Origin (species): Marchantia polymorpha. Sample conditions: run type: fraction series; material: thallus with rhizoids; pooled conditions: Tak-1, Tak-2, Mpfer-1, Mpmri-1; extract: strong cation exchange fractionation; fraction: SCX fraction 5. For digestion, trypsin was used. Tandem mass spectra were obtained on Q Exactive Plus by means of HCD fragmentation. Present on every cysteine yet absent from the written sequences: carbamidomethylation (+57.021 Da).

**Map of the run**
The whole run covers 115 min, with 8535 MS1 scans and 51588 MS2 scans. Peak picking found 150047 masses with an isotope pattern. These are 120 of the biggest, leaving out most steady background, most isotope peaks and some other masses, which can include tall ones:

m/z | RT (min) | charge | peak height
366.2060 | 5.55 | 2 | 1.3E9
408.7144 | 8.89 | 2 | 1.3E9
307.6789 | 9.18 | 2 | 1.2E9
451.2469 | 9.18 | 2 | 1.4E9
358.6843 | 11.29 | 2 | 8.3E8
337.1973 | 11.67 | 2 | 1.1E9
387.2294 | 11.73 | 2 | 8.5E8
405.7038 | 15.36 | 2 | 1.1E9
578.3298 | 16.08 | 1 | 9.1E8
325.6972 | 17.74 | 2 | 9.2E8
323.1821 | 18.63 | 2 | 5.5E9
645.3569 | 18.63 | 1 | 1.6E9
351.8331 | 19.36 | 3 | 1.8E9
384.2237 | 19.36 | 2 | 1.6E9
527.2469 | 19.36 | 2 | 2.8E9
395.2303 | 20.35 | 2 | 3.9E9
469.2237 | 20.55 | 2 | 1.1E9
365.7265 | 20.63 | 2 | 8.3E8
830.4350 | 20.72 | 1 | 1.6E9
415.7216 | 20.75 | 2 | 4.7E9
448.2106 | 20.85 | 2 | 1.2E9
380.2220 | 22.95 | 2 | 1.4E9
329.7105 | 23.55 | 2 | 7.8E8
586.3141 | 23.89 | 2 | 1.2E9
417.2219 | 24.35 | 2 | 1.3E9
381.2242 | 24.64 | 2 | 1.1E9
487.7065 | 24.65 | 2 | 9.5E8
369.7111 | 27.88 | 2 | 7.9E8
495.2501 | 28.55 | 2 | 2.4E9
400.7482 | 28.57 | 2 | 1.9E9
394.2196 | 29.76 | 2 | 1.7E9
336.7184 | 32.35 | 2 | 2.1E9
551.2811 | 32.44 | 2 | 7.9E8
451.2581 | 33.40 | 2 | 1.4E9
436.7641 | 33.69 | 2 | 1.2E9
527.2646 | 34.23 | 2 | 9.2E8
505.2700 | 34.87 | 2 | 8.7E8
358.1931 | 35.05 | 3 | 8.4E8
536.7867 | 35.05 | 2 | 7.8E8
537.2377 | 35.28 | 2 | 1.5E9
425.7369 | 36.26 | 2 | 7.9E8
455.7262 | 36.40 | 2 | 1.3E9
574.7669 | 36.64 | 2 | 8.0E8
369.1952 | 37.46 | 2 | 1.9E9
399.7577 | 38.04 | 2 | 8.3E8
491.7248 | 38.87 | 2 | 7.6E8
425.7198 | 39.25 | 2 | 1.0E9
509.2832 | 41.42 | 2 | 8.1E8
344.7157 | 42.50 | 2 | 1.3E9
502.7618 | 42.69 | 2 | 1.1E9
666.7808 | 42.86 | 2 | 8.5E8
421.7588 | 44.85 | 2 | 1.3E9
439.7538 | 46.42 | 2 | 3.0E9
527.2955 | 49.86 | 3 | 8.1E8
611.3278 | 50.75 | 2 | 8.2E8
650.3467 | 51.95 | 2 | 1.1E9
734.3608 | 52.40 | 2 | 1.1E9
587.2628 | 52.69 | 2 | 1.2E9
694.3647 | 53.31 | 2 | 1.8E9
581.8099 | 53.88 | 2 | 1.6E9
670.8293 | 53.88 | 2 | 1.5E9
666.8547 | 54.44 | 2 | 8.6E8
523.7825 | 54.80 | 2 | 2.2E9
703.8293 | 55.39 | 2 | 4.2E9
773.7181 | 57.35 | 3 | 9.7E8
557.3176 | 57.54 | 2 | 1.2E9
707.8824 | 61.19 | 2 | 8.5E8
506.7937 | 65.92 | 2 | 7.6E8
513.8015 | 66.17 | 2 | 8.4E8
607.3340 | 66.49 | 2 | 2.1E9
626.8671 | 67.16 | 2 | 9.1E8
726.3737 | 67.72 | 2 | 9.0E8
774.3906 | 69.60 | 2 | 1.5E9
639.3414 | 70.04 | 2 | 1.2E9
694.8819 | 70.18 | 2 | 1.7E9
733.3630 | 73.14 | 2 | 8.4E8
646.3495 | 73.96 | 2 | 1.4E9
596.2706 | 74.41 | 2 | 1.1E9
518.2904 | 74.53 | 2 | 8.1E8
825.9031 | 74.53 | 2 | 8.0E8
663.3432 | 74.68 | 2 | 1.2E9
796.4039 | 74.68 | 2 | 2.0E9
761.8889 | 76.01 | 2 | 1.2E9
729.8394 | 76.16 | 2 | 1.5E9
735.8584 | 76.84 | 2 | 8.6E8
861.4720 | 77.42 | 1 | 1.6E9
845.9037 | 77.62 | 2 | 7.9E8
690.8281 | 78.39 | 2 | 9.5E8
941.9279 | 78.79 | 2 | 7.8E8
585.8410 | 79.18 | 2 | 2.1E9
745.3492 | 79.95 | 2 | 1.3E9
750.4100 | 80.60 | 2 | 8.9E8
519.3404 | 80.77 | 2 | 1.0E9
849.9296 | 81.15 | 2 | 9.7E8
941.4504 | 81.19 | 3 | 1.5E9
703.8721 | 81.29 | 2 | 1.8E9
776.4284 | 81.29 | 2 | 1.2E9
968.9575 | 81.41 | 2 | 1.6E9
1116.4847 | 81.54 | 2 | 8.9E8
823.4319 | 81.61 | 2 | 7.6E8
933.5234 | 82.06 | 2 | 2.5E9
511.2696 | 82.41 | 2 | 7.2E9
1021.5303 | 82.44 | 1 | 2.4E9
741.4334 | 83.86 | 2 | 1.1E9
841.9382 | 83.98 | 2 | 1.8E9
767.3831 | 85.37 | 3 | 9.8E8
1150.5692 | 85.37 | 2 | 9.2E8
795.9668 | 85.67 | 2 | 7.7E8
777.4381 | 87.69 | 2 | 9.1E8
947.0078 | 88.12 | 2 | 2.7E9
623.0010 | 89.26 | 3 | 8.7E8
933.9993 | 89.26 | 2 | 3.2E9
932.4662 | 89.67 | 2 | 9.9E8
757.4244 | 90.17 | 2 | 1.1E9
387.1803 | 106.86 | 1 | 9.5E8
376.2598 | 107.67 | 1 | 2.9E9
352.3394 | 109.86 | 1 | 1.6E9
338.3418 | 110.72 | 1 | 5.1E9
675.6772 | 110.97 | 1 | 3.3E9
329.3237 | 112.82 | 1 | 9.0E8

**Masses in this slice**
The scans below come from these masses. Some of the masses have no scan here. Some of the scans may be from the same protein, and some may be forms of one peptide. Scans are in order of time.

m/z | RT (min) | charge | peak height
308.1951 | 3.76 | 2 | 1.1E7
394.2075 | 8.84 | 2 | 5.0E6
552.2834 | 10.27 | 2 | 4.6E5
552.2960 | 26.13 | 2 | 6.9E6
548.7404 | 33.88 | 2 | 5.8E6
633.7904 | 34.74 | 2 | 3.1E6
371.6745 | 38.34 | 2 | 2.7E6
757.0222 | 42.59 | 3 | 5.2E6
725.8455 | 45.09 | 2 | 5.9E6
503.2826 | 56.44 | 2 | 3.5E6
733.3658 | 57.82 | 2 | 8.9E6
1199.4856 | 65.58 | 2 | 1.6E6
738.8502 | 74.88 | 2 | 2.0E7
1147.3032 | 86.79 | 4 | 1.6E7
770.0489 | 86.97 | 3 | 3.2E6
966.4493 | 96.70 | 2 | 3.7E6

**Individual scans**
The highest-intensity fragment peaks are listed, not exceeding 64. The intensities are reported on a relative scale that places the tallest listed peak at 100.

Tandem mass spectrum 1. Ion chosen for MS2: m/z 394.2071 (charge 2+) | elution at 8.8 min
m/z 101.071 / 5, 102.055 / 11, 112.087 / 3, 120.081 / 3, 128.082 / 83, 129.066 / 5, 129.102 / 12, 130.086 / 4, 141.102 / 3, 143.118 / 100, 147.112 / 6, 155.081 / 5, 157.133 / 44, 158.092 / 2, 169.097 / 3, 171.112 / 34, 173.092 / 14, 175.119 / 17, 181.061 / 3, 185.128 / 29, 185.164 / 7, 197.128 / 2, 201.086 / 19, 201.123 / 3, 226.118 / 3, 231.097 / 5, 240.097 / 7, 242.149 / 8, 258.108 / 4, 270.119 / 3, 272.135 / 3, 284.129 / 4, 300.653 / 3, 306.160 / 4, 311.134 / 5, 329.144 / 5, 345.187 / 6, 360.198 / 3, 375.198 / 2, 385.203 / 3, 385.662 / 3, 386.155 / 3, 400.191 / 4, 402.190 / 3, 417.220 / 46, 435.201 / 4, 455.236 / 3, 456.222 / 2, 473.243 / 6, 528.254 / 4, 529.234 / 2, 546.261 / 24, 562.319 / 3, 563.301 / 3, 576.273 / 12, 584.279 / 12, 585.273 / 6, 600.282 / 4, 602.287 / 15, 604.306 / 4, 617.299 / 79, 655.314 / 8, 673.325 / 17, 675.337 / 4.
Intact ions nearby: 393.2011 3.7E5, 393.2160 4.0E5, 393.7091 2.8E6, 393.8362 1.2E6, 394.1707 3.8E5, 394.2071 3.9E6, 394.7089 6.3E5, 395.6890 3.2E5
Marked peaks: y1 at 175.119 | y3 at 360.198 | y4 at 417.220 | y5 at 546.261 | y6 at 617.299 | b2 at 171.112 | b3 at 242.149 | y1-NH3 at 158.092 | y2-NH3 at 272.135 | y4-NH3 at 400.191 | y5-H2O at 528.254 | y5-NH3 at 529.234 | a2 at 143.118 | precursor-H2O 2+ at 385.203 | GA-CO internal at 101.071 | GA internal at 129.066 | IA-CO internal at 157.133 | AE-CO internal at 173.092 | IA internal at 185.128 | AE internal at 201.086 | AEG-H2O internal at 240.097 | AEG internal at 258.108 | AEGA internal at 329.144 | E immonium at 102.055 | R-NH3 immonium at 112.087
Best hit: GIAEGANR, probability 99%
From: Metallo-beta-lactamase domain-containing protein (Mp_3g10830, A0AAF6AZH6)

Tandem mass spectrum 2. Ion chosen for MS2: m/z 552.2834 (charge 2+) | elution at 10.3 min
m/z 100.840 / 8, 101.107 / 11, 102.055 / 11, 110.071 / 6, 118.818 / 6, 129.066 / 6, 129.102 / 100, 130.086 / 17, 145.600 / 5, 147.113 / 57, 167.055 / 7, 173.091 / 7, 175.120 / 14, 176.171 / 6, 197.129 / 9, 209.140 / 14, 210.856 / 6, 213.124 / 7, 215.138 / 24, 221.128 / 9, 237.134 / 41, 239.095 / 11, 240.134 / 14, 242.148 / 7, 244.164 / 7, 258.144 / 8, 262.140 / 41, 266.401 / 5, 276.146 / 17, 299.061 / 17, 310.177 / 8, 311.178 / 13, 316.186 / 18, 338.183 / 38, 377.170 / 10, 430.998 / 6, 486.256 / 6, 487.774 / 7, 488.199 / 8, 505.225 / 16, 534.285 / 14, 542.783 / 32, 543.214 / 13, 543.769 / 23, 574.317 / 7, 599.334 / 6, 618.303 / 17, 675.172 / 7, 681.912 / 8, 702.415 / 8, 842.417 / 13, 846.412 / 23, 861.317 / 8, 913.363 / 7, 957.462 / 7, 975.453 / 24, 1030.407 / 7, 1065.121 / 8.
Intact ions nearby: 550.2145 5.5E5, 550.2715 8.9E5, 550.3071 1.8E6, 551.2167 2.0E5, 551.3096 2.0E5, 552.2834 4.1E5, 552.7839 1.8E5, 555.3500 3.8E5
Marked peaks: y1 at 147.113 | y2 at 262.140 | y3 at 377.170 | y4 at 505.225 | y5 at 618.303 | y7 at 846.412 | y8 at 975.453 | b2 at 258.144 | b4 at 486.256 | b5 at 599.334 | b7 at 842.417 | b8 at 957.462 | y1-H2O at 129.102 | y1-NH3 at 130.086 | y4-NH3 at 488.199 | b2-H2O at 240.134 | a1 at 101.107 | precursor-NH3 2+ at 543.769 | E immonium at 102.055
Best hit: KEEVIQDDK, probability 99%
From: C2H2-type domain-containing protein (AXG93_2035s1720, A0A176VPE9)

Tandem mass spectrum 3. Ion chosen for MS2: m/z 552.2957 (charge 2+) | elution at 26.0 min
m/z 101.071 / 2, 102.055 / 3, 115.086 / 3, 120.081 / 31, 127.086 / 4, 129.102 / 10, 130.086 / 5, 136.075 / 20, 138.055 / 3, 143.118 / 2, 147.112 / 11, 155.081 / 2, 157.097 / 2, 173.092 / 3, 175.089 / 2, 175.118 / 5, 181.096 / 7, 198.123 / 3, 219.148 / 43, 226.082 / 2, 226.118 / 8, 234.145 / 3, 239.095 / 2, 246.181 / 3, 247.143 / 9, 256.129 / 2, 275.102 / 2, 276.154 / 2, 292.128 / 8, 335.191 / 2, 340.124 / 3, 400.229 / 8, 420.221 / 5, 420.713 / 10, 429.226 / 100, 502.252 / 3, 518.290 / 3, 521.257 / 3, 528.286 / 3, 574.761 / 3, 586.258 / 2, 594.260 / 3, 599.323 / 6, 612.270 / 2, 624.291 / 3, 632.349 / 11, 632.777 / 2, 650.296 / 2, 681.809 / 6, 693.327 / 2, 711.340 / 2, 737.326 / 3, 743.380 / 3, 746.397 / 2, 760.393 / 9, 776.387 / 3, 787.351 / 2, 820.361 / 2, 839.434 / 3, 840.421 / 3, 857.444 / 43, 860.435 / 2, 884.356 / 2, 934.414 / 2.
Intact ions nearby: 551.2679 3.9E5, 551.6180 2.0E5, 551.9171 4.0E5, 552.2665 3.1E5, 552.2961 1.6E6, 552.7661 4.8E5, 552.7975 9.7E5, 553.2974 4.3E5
Marked peaks: y1 at 147.112 | y2 at 246.181 | y5 at 518.290 | y7 at 760.393 | y8 at 857.444 | y8 2+ at 429.226 | b2 at 247.143 | y1-H2O at 129.102 | y1-NH3 at 130.086 | y8-H2O at 839.434 | y8-NH3 at 840.421 | y8-H2O 2+ at 420.221 | y8-NH3 2+ at 420.713 | a2 at 219.148 | PQ-CO internal at 198.123 | PQ internal at 226.118 | PQNNGT internal at 612.270 | Q immonium at 101.071 | F immonium at 120.081
Best hit: FVPQNNGTVK, probability 80%; else anything else, probability 20%
From: Metallo-beta-lactamase domain-containing protein (Mp_3g10830, A0AAF6AZH6), if the peptide is right
Likely also present: ENNFAQPGAR [z=2] - y1 at 175.118 | y4 at 400.229 | y5 at 528.286 | y6 at 599.323 | y7 at 746.397 | y8 at 860.435

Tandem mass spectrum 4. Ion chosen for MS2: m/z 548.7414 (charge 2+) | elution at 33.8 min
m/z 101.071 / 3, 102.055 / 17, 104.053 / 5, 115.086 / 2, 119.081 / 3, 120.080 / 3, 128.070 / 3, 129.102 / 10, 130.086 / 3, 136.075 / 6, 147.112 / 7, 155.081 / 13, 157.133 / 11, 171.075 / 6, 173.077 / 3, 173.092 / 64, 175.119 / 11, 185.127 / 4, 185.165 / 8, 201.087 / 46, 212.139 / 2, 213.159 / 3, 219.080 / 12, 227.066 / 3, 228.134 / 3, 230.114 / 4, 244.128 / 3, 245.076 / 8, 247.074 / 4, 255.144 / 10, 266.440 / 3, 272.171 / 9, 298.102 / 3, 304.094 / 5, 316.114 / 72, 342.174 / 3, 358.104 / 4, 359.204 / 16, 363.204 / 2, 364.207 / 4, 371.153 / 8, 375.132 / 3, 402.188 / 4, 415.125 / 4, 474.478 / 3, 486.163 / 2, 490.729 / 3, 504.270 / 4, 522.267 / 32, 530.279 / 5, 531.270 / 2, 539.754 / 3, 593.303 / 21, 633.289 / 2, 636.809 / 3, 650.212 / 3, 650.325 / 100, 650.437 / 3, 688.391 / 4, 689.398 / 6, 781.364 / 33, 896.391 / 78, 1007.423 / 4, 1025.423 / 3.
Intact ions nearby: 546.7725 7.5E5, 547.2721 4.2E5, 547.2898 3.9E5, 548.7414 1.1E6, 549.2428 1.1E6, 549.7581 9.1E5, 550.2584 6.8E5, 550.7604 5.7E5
Marked peaks: y1 at 175.119 | y2 at 272.171 | y3 at 359.204 | y4 at 522.267 | y5 at 593.303 | y6 at 650.325 | y7 at 781.364 | y8 at 896.391 | b2 at 201.087 | b3 at 316.114 | y2-NH3 at 255.144 | y3-NH3 at 342.174 | y9-H2O at 1007.423 | b3-H2O at 298.102 | b5-H2O at 486.163 | a2 at 173.092 | DM-CO internal at 219.080 | ED-H2O internal at 227.066 | ED internal at 245.076 | DM internal at 247.074 | DMG internal at 304.094 | DMGA internal at 375.132 | E immonium at 102.055 | M immonium at 104.053 | Y immonium at 136.075
Best hit: AEDMGAYSPR, probability 99%
From: Metallo-beta-lactamase domain-containing protein (Mp_3g10830, A0AAF6AZH6)

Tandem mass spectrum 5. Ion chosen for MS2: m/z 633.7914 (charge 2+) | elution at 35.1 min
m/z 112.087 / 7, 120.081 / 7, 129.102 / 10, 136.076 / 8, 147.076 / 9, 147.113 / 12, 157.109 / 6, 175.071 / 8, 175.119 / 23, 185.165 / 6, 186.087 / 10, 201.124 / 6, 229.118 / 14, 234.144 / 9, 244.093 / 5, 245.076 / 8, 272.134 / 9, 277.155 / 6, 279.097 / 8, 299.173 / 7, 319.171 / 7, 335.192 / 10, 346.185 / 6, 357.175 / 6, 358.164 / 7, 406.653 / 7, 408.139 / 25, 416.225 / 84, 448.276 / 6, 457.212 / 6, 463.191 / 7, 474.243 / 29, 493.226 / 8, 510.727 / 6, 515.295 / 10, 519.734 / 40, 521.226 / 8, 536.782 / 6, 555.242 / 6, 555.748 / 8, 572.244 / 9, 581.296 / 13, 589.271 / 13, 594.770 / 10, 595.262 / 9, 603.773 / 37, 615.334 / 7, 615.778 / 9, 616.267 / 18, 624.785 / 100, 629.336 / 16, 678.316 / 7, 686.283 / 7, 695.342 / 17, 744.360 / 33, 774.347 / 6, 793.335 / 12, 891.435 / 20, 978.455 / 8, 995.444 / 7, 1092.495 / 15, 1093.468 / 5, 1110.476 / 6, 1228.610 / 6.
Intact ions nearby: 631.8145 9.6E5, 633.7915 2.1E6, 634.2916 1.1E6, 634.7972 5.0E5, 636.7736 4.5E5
Marked peaks: y1 at 175.119 | y3 at 319.171 | y4 at 416.225 | y5 at 515.295 | y6 at 629.336 | y7 at 744.360 | y8 at 891.435 | y9 at 978.455 | y11 at 1092.495 | b2 at 175.071 | y1-H2O at 157.109 | a2 at 147.076 | precursor-H2O 2+ at 624.785 | R-NH3 immonium at 112.087 | F immonium at 120.081
Best hit: SSGGSFDNVPSGR, probability 99%
From: RING-type domain-containing protein (AXG93_509s1360, A0A176WAH3)

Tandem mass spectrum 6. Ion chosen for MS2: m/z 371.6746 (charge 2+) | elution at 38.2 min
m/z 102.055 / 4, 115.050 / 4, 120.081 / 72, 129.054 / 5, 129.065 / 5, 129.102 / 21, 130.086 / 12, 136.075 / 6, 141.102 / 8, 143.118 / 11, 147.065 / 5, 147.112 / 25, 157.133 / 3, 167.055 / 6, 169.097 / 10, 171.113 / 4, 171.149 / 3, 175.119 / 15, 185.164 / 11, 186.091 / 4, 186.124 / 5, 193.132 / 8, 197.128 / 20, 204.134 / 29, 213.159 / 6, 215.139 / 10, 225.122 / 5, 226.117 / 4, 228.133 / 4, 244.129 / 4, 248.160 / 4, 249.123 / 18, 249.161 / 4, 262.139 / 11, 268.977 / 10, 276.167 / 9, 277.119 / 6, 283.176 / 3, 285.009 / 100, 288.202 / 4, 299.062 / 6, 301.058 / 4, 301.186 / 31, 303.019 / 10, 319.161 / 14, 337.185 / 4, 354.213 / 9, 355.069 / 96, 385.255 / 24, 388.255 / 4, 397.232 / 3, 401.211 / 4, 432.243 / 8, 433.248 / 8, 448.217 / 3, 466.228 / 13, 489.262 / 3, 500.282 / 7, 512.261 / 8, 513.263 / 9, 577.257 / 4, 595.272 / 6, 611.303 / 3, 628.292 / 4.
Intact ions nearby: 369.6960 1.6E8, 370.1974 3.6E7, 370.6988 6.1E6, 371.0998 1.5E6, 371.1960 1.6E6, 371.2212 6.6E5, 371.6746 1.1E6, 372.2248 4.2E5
Marked peaks: -
Best hit: unidentified

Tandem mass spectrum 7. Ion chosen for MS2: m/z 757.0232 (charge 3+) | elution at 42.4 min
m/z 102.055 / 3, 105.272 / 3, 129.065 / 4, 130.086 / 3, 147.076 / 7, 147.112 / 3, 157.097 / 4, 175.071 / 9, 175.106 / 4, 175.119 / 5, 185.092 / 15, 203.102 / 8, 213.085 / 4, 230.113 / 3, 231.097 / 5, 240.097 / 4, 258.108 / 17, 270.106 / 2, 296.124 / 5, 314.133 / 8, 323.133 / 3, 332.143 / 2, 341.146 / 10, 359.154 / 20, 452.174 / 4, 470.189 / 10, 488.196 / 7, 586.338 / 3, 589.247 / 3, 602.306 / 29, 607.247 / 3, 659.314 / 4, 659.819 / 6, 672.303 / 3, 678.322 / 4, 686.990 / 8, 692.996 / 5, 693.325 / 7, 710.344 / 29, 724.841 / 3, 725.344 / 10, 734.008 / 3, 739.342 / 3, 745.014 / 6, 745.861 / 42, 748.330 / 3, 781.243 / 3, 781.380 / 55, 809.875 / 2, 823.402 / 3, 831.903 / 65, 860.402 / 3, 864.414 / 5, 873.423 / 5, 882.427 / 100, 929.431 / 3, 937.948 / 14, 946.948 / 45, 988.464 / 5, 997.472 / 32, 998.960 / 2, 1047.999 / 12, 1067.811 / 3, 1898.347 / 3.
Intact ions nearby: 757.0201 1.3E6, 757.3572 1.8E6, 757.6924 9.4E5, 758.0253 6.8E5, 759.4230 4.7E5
Marked peaks: y1 at 175.119 | y5 at 586.338 | y12 2+ at 602.306 | y13 2+ at 659.819 | y14 2+ at 710.344 | y15 2+ at 745.861 | y16 2+ at 781.380 | y17 2+ at 831.903 | y18 2+ at 882.427 | y19 2+ at 946.948 | y20 2+ at 997.472 | y21 2+ at 1047.999 | b2 at 175.071 | y18-H2O 2+ at 873.423 | y19-H2O 2+ at 937.948 | y20-H2O 2+ at 988.464 | b3-H2O at 258.108 | b4-H2O at 359.154 | b5-H2O at 488.196 | b6-H2O at 589.247 | a2 at 147.076 | PS-CO internal at 157.097 | TT-CO internal at 175.106 | PS internal at 185.092 | TT internal at 203.102 | TE-H2O internal at 213.085 | TE internal at 231.097 | TTE-H2O internal at 314.133 | TTE internal at 332.143 | E immonium at 102.055
Best hit: SSTTETTAATDAATSASEAPSRR, probability 99%
From: Metallo-beta-lactamase domain-containing protein (Mp_3g10830, A0AAF6AZH6)

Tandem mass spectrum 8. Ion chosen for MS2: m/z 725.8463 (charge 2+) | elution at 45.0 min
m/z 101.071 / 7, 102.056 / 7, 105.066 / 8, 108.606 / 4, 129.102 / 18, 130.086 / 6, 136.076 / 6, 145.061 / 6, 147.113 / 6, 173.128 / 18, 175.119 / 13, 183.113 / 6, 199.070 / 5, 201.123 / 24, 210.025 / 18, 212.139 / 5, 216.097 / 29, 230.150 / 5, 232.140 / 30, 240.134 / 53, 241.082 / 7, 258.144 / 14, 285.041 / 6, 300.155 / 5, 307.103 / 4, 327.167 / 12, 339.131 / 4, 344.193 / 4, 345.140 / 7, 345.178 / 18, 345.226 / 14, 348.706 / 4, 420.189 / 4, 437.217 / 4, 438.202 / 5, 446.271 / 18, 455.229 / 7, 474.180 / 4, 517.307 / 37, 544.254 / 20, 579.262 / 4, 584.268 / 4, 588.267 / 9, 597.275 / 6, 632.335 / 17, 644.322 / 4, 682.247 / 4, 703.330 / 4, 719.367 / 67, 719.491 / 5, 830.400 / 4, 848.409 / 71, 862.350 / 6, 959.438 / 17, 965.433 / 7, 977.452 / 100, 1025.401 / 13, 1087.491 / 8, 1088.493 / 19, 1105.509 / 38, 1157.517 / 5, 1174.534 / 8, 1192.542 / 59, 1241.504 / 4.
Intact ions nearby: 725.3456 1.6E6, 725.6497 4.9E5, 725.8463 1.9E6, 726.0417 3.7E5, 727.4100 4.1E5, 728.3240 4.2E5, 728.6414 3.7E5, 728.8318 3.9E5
Marked peaks: y1 at 175.119 | y2 at 232.140 | y3 at 345.226 | y4 at 446.271 | y5 at 517.307 | y6 at 632.335 | y7 at 719.367 | y8 at 848.409 | y9 at 977.452 | y10 at 1105.509 | y11 at 1192.542 | b2 at 145.061 | b3 at 258.144 | b4 at 345.178 | y8-H2O at 830.400 | y9-H2O at 959.438 | y10-H2O at 1087.491 | y10-NH3 at 1088.493 | y10-H2O 2+ at 544.254 | y11-H2O at 1174.534 | y11-NH3 2+ at 588.267 | b3-H2O at 240.134 | b4-H2O at 327.167 | b6-H2O at 584.268 | a3 at 230.150 | SL-CO internal at 173.128 | SL-H2O internal at 183.113 | SL internal at 201.123 | SQ internal at 216.097 | SQE internal at 345.140 | SQEE internal at 474.180 | Q immonium at 101.071 | E immonium at 102.056
Best hit: GSLSQEESDATLGR as its M+1 isotope, probability 99%
From: RING-type domain-containing protein (AXG93_509s1360, A0A176WAH3)

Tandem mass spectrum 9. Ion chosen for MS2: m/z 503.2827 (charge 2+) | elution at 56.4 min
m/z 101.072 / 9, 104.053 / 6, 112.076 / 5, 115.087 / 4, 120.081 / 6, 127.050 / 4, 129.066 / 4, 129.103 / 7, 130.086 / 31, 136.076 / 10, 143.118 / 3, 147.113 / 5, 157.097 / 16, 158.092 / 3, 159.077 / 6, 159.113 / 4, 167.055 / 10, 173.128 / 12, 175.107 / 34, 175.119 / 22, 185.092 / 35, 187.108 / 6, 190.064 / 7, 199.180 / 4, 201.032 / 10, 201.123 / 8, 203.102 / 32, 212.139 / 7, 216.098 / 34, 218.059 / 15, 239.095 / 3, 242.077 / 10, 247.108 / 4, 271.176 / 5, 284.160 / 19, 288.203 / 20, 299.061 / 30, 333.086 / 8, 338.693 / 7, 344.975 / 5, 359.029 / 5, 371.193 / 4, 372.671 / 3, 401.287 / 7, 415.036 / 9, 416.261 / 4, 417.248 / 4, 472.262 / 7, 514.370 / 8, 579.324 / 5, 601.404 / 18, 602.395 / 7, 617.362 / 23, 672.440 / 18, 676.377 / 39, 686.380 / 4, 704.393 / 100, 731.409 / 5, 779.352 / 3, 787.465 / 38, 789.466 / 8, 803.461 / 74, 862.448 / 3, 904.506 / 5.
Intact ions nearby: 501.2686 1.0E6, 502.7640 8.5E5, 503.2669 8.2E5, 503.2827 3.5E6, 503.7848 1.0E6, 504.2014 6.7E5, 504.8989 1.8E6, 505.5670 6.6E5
Marked peaks: y1 at 175.119 | y2 at 288.203 | y3 at 417.248 | y5 at 617.362 | y6 at 704.393 | y7 at 803.461 | y8 at 904.506 | b2 at 203.102 | y1-NH3 at 158.092 | y2-NH3 at 271.176 | y6-H2O at 686.380 | b2-H2O at 185.092 | b3-H2O at 284.160 | b4-H2O at 371.193 | a2 at 175.107 | VS-CO internal at 159.113 | TV-CO internal at 173.128 | VS internal at 187.108 | TV internal at 201.123
Best hit: TTVSLSELR, probability 99%
From: RING-type domain-containing protein (AXG93_509s1360, A0A176WAH3)
Likely also present: GCDASILLR [z=2] - b2 at 218.059 | b3 at 333.086 | y3 at 401.287 | y4 at 514.370 | y5 at 601.404 | y6 at 672.440 | y7 at 787.465

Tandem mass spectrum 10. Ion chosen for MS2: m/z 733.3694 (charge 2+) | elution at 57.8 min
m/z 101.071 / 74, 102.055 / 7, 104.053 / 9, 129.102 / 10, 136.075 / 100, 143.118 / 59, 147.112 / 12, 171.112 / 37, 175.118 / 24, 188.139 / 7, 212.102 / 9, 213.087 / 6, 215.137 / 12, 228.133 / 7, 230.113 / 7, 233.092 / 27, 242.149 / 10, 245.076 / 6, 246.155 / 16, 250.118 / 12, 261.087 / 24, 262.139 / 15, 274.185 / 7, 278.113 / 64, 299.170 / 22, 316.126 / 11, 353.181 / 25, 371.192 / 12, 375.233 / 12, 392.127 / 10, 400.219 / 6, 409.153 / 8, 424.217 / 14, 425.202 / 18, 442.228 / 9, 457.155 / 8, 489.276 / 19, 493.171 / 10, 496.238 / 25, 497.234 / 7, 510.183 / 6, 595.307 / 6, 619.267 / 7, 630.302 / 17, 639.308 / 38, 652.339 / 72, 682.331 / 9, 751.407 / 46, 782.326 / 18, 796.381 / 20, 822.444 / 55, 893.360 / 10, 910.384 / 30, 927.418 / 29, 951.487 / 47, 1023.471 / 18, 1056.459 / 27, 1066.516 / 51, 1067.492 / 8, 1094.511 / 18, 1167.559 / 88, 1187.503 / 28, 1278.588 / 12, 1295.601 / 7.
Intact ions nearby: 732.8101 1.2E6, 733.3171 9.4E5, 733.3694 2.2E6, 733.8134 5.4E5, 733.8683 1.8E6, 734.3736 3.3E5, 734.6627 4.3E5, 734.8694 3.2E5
Marked peaks: y1 at 175.118 | y2 at 274.185 | y3 at 375.233 | y4 at 489.276 | y5 at 652.339 | y6 at 751.407 | y7 at 822.444 | y8 at 951.487 | y9 at 1066.516 | y10 at 1167.559 | b2 at 171.112 | b3 at 299.170 | b4 at 400.219 | y11-NH3 at 1278.588 | y11-H2O 2+ at 639.308 | b5-H2O at 497.234 | b8-H2O at 796.381 | a2 at 143.118 | QT-H2O internal at 212.102 | QT internal at 230.113 | LQ internal at 242.149 | DE internal at 245.076 | Q immonium at 101.071 | E immonium at 102.055 | Y immonium at 136.075
Best hit: GLQTDEAVYNTVR, probability 99%
From: RING-type domain-containing protein (AXG93_509s1360, A0A176WAH3)
Likely also present: YNMEMNSVAYDK [z=2] - y1 at 147.112 | y2 at 262.139 | b2 at 278.113 | b3 at 409.153 | y3 at 425.202 | y4 at 496.238 | y5 at 595.307 | y8 at 927.418 | y9 at 1056.459 | y10 at 1187.503

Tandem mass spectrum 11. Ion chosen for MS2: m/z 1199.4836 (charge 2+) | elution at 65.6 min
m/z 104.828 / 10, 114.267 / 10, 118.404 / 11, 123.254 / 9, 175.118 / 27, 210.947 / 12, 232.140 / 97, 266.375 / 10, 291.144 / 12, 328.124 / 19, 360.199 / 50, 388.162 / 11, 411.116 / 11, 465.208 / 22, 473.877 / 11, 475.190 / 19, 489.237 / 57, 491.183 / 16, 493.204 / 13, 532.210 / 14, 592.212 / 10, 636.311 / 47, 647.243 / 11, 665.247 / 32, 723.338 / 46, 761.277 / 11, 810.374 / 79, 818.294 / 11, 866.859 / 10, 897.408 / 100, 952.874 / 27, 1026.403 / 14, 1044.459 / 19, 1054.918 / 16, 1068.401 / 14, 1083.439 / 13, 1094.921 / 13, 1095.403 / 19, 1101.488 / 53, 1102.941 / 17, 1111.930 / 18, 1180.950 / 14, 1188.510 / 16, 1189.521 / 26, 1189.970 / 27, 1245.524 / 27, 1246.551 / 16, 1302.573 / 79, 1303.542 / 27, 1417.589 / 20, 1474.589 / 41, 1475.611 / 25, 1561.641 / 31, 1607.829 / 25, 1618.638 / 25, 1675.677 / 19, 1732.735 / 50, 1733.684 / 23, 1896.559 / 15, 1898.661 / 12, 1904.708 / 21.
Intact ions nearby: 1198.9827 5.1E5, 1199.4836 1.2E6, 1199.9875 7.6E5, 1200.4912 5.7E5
Marked peaks: y1 at 175.118 | y2 at 232.140 | y3 at 360.199 | y4 at 489.237 | y5 at 636.311 | y6 at 723.338 | y7 at 810.374 | y8 at 897.408 | y9 at 1044.459 | y10 at 1101.488 | y11 at 1188.510 | y12 at 1245.524 | y13 at 1302.573 | y14 at 1417.589 | y15 at 1474.589 | y16 at 1561.641 | y17 at 1618.638 | y18 at 1675.677 | y19 at 1732.735 | y19 2+ at 866.859 | y21 2+ at 952.874 | y22 2+ at 1026.403 | y23 2+ at 1054.918 | y24 2+ at 1083.439 | y25 2+ at 1111.930 | b6 at 493.204 | b8 at 665.247 | b14 at 1095.403 | y25-H2O 2+ at 1102.941 | b5-H2O at 328.124 | b6-H2O at 475.190 | b7-H2O at 532.210 | b8-H2O at 647.243 | b10-H2O at 761.277 | b11-H2O at 818.294 | a6 at 465.208 | precursor-H2O 2+ at 1189.970 | y11 13C at 1189.521
Best hit: SSGGGFGDGGGSGDGGSGFSSSFEQGR as its M+1 isotope, probability 99%
From: RING-type domain-containing protein (AXG93_509s1360, A0A176WAH3)

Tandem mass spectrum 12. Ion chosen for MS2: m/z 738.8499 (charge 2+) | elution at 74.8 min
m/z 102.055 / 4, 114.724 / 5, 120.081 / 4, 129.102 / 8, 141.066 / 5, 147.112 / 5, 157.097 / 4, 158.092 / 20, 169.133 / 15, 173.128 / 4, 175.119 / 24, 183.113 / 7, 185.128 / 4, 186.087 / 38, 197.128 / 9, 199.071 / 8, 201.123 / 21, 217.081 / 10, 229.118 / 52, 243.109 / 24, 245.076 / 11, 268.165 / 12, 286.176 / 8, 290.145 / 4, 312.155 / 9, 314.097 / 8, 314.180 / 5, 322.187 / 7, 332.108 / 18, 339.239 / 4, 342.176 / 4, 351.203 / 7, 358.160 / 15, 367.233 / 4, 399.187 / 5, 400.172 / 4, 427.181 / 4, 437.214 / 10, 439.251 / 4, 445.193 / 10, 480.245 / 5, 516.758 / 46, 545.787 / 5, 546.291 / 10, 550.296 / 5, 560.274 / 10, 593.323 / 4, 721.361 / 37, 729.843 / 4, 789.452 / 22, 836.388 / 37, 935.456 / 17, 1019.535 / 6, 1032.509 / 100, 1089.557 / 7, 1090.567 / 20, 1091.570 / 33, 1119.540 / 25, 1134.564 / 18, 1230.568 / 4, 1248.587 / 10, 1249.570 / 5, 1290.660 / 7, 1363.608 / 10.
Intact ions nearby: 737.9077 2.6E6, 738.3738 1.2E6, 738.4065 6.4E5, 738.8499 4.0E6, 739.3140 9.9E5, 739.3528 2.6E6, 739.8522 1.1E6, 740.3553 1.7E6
Marked peaks: y1 at 175.119 | y2 at 290.145 | y3 at 437.214 | y4 at 550.296 | y6 at 721.361 | y7 at 836.388 | y8 at 935.456 | y9 at 1032.509 | y9 2+ at 516.758 | y10 at 1119.540 | y10 2+ at 560.274 | y11 at 1248.587 | y12 at 1363.608 | b2 at 229.118 | b3 at 358.160 | b4 at 445.193 | y1-NH3 at 158.092 | y11-H2O at 1230.568 | b4-H2O at 427.181 | a2 at 201.123 | precursor-H2O 2+ at 729.843 | PV-CO internal at 169.133 | PV internal at 197.128 | ES-H2O internal at 199.071 | ES internal at 217.081 | DE internal at 245.076 | PVD internal at 312.155 | DES-H2O internal at 314.097 | DES internal at 332.108 | SPVD internal at 399.187 | E immonium at 102.055 | F immonium at 120.081
Best hit: IDESPVDGNIFDR, probability 99%
From: Metallo-beta-lactamase domain-containing protein (Mp_3g10830, A0AAF6AZH6)
Likely also present: NAGVDTEPVLEFGK [z=2] - y1 at 147.112 | b2 at 186.087 | b3 at 243.109 | b4 at 342.176 | y3 at 351.203 | y4 at 480.245 | y5 at 593.323 | y7 at 789.452 | y9 at 1019.535 | y10 at 1134.564 | y12 at 1290.660

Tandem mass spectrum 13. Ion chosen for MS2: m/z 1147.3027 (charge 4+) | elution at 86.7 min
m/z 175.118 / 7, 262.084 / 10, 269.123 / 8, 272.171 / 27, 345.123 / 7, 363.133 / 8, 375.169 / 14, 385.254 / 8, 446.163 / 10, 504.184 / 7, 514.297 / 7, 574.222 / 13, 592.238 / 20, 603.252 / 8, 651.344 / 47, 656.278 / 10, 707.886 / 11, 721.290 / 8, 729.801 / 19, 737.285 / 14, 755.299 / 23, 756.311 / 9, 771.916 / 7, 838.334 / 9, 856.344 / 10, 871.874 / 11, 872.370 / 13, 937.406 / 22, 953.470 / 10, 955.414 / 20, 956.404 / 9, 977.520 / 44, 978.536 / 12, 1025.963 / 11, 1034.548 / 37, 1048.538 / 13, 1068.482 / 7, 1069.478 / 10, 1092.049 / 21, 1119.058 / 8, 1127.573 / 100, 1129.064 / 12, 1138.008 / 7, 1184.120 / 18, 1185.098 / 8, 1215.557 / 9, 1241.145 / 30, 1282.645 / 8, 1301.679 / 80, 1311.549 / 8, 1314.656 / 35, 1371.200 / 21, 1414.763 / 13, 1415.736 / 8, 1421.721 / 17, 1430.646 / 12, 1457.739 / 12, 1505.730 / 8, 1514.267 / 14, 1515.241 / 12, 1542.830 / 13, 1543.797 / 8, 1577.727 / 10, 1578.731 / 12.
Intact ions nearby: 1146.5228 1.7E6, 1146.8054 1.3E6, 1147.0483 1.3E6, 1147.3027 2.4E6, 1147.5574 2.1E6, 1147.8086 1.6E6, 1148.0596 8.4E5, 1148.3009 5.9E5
Marked peaks: -
Best hit: not identified

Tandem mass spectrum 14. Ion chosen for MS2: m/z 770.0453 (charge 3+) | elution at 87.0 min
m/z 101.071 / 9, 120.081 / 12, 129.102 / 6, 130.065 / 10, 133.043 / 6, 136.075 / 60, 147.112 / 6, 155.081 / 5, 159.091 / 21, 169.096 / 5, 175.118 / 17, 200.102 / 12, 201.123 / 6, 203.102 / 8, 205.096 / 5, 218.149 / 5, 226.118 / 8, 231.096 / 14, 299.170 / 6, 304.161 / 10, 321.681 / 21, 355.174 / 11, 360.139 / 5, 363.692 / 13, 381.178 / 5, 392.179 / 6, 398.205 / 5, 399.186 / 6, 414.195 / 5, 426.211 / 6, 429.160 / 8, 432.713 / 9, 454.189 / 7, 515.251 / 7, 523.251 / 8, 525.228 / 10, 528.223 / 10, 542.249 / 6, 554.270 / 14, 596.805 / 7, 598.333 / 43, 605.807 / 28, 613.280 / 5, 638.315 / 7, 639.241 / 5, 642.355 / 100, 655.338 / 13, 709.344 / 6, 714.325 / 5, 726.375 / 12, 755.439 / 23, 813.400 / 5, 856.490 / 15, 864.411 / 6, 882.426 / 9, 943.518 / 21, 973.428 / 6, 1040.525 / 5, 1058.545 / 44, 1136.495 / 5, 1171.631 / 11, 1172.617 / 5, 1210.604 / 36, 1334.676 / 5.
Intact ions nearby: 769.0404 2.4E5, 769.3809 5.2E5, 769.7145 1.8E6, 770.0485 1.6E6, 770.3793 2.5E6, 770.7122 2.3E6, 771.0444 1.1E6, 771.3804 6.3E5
Marked peaks: y1 at 175.118 | y2 at 304.161 | y5 at 642.355 | y5 2+ at 321.681 | y6 at 755.439 | y7 at 856.490 | y8 at 943.518 | y9 at 1058.545 | y10 at 1171.631 | y11 at 1334.676 | b2 at 200.102 | b3 at 299.170 | b4 at 414.195 | b6 at 542.249 | b7 at 655.338 | b8 at 726.375 | b9 at 813.400 | b10 at 973.428 | b11 at 1136.495 | y9-H2O at 1040.525 | b5-NH3 at 454.189 | b6-NH3 at 525.228 | b7-NH3 at 638.315 | b8-NH3 at 709.344 | a1 at 101.071 | PQ internal at 226.118 | YLD internal at 392.179 | C(cam) immonium at 133.043 | Y immonium at 136.075
Best hit: QAVDGALASCYLDSTLPQIER as its M+1 isotope, probability 99%
From: Metallo-beta-lactamase domain-containing protein (Mp_3g10830, A0AAF6AZH6)

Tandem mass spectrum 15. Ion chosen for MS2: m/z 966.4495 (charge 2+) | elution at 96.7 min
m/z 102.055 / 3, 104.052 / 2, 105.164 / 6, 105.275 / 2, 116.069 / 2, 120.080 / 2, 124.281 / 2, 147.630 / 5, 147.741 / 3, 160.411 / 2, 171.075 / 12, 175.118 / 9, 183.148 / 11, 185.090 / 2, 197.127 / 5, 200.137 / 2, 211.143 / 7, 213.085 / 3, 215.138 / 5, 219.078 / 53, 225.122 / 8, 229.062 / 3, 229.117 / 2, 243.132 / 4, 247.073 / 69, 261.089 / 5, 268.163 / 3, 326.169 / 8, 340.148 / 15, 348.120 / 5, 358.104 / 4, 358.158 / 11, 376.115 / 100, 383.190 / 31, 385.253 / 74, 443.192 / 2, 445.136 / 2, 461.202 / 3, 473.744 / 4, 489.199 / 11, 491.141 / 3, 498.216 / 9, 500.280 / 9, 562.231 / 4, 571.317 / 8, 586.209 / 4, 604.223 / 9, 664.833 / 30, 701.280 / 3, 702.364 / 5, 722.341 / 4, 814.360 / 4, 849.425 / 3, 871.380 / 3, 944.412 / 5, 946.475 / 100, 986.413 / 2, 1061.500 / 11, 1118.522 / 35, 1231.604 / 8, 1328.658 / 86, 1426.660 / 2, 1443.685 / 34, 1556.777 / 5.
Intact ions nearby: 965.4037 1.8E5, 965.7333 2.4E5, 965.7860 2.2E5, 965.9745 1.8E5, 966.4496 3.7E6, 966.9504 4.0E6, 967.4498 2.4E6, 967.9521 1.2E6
Marked peaks: y1 at 175.118 | y3 at 385.253 | y4 at 500.280 | y5 at 571.317 | y7 at 849.425 | y8 at 946.475 | y8 2+ at 473.744 | y9 at 1061.500 | y10 at 1118.522 | y11 at 1231.604 | y12 at 1328.658 | y12 2+ at 664.833 | y13 at 1443.685 | y13 2+ at 722.341 | y14 at 1556.777 | b2 at 247.073 | b3 at 376.115 | b4 at 489.199 | b5 at 604.223 | b6 at 701.280 | b7 at 814.360 | b8 at 871.380 | b9 at 986.413 | y13-NH3 at 1426.660 | b2-H2O at 229.062 | b3-H2O at 358.104 | b5-H2O at 586.209 | a2 at 219.078 | a3 at 348.120 | a4 at 461.202 | PL-CO internal at 183.148 | DP-CO internal at 185.090 | PL internal at 211.143 | DP internal at 213.085 | EI-CO internal at 215.138 | EI-H2O internal at 225.122 | ID internal at 229.117 | EI internal at 243.132 | ME internal at 261.089 | PLG internal at 268.163 | IDP internal at 326.169 | EID-H2O internal at 340.148 | EID internal at 358.158 | DPLG internal at 383.190 | PFMAD internal at 562.231 | E immonium at 102.055 | M immonium at 104.052 | F immonium at 120.080
Best hit: DMEIDPLGDPFMADPLR, probability 99%
From: BHLH domain-containing protein (AXG93_3241s1130, A0A176WAL9)

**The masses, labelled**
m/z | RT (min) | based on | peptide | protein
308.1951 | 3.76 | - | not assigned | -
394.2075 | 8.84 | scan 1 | GIAEGANR | Metallo-beta-lactamase domain-containing protein (A0AAF6AZH6)
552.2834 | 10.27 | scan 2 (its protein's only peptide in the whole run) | KEEVIQDDK | C2H2-type domain-containing protein (A0A176VPE9) (rests on one peptide)
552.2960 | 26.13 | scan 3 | FVPQNNGTVK (uncertain) | Metallo-beta-lactamase domain-containing protein (A0AAF6AZH6), if the peptide is right
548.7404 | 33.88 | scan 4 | AEDMGAYSPR | Metallo-beta-lactamase domain-containing protein (A0AAF6AZH6)
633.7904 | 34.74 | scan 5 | SSGGSFDNVPSGR | RING-type domain-containing protein (A0A176WAH3)
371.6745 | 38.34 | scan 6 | not assigned | -
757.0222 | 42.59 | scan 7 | SSTTETTAATDAATSASEAPSRR | Metallo-beta-lactamase domain-containing protein (A0AAF6AZH6)
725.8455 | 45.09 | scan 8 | GSLSQEESDATLGR as its M+1 isotope | RING-type domain-containing protein (A0A176WAH3)
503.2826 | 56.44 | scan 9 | TTVSLSELR | RING-type domain-containing protein (A0A176WAH3)
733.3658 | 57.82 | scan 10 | GLQTDEAVYNTVR | RING-type domain-containing protein (A0A176WAH3)
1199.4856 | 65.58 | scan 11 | SSGGGFGDGGGSGDGGSGFSSSFEQGR as its M+1 isotope | RING-type domain-containing protein (A0A176WAH3)
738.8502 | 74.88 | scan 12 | IDESPVDGNIFDR | Metallo-beta-lactamase domain-containing protein (A0AAF6AZH6)
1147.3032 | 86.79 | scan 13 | not assigned | -
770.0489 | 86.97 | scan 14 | QAVDGALASCYLDSTLPQIER as its M+1 isotope | Metallo-beta-lactamase domain-containing protein (A0AAF6AZH6)
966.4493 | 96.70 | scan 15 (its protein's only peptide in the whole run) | DMEIDPLGDPFMADPLR | BHLH domain-containing protein (A0A176WAL9) (rests on one peptide)

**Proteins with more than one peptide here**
- Scans 1, 4, 7, 12 and 14: 5 peptides of Metallo-beta-lactamase domain-containing protein (Mp_3g10830, A0AAF6AZH6). These scans cover residues 73-80, 262-274, 378-387, 625-645 and 764-786 of its 895 residues. Scan 3 may belong here too.
- Scans 5, 8, 9, 10 and 11: 5 peptides of RING-type domain-containing protein (AXG93_509s1360, A0A176WAH3). These scans cover residues 4-43, 733-746, 749-757 and 832-844 of its 962 residues.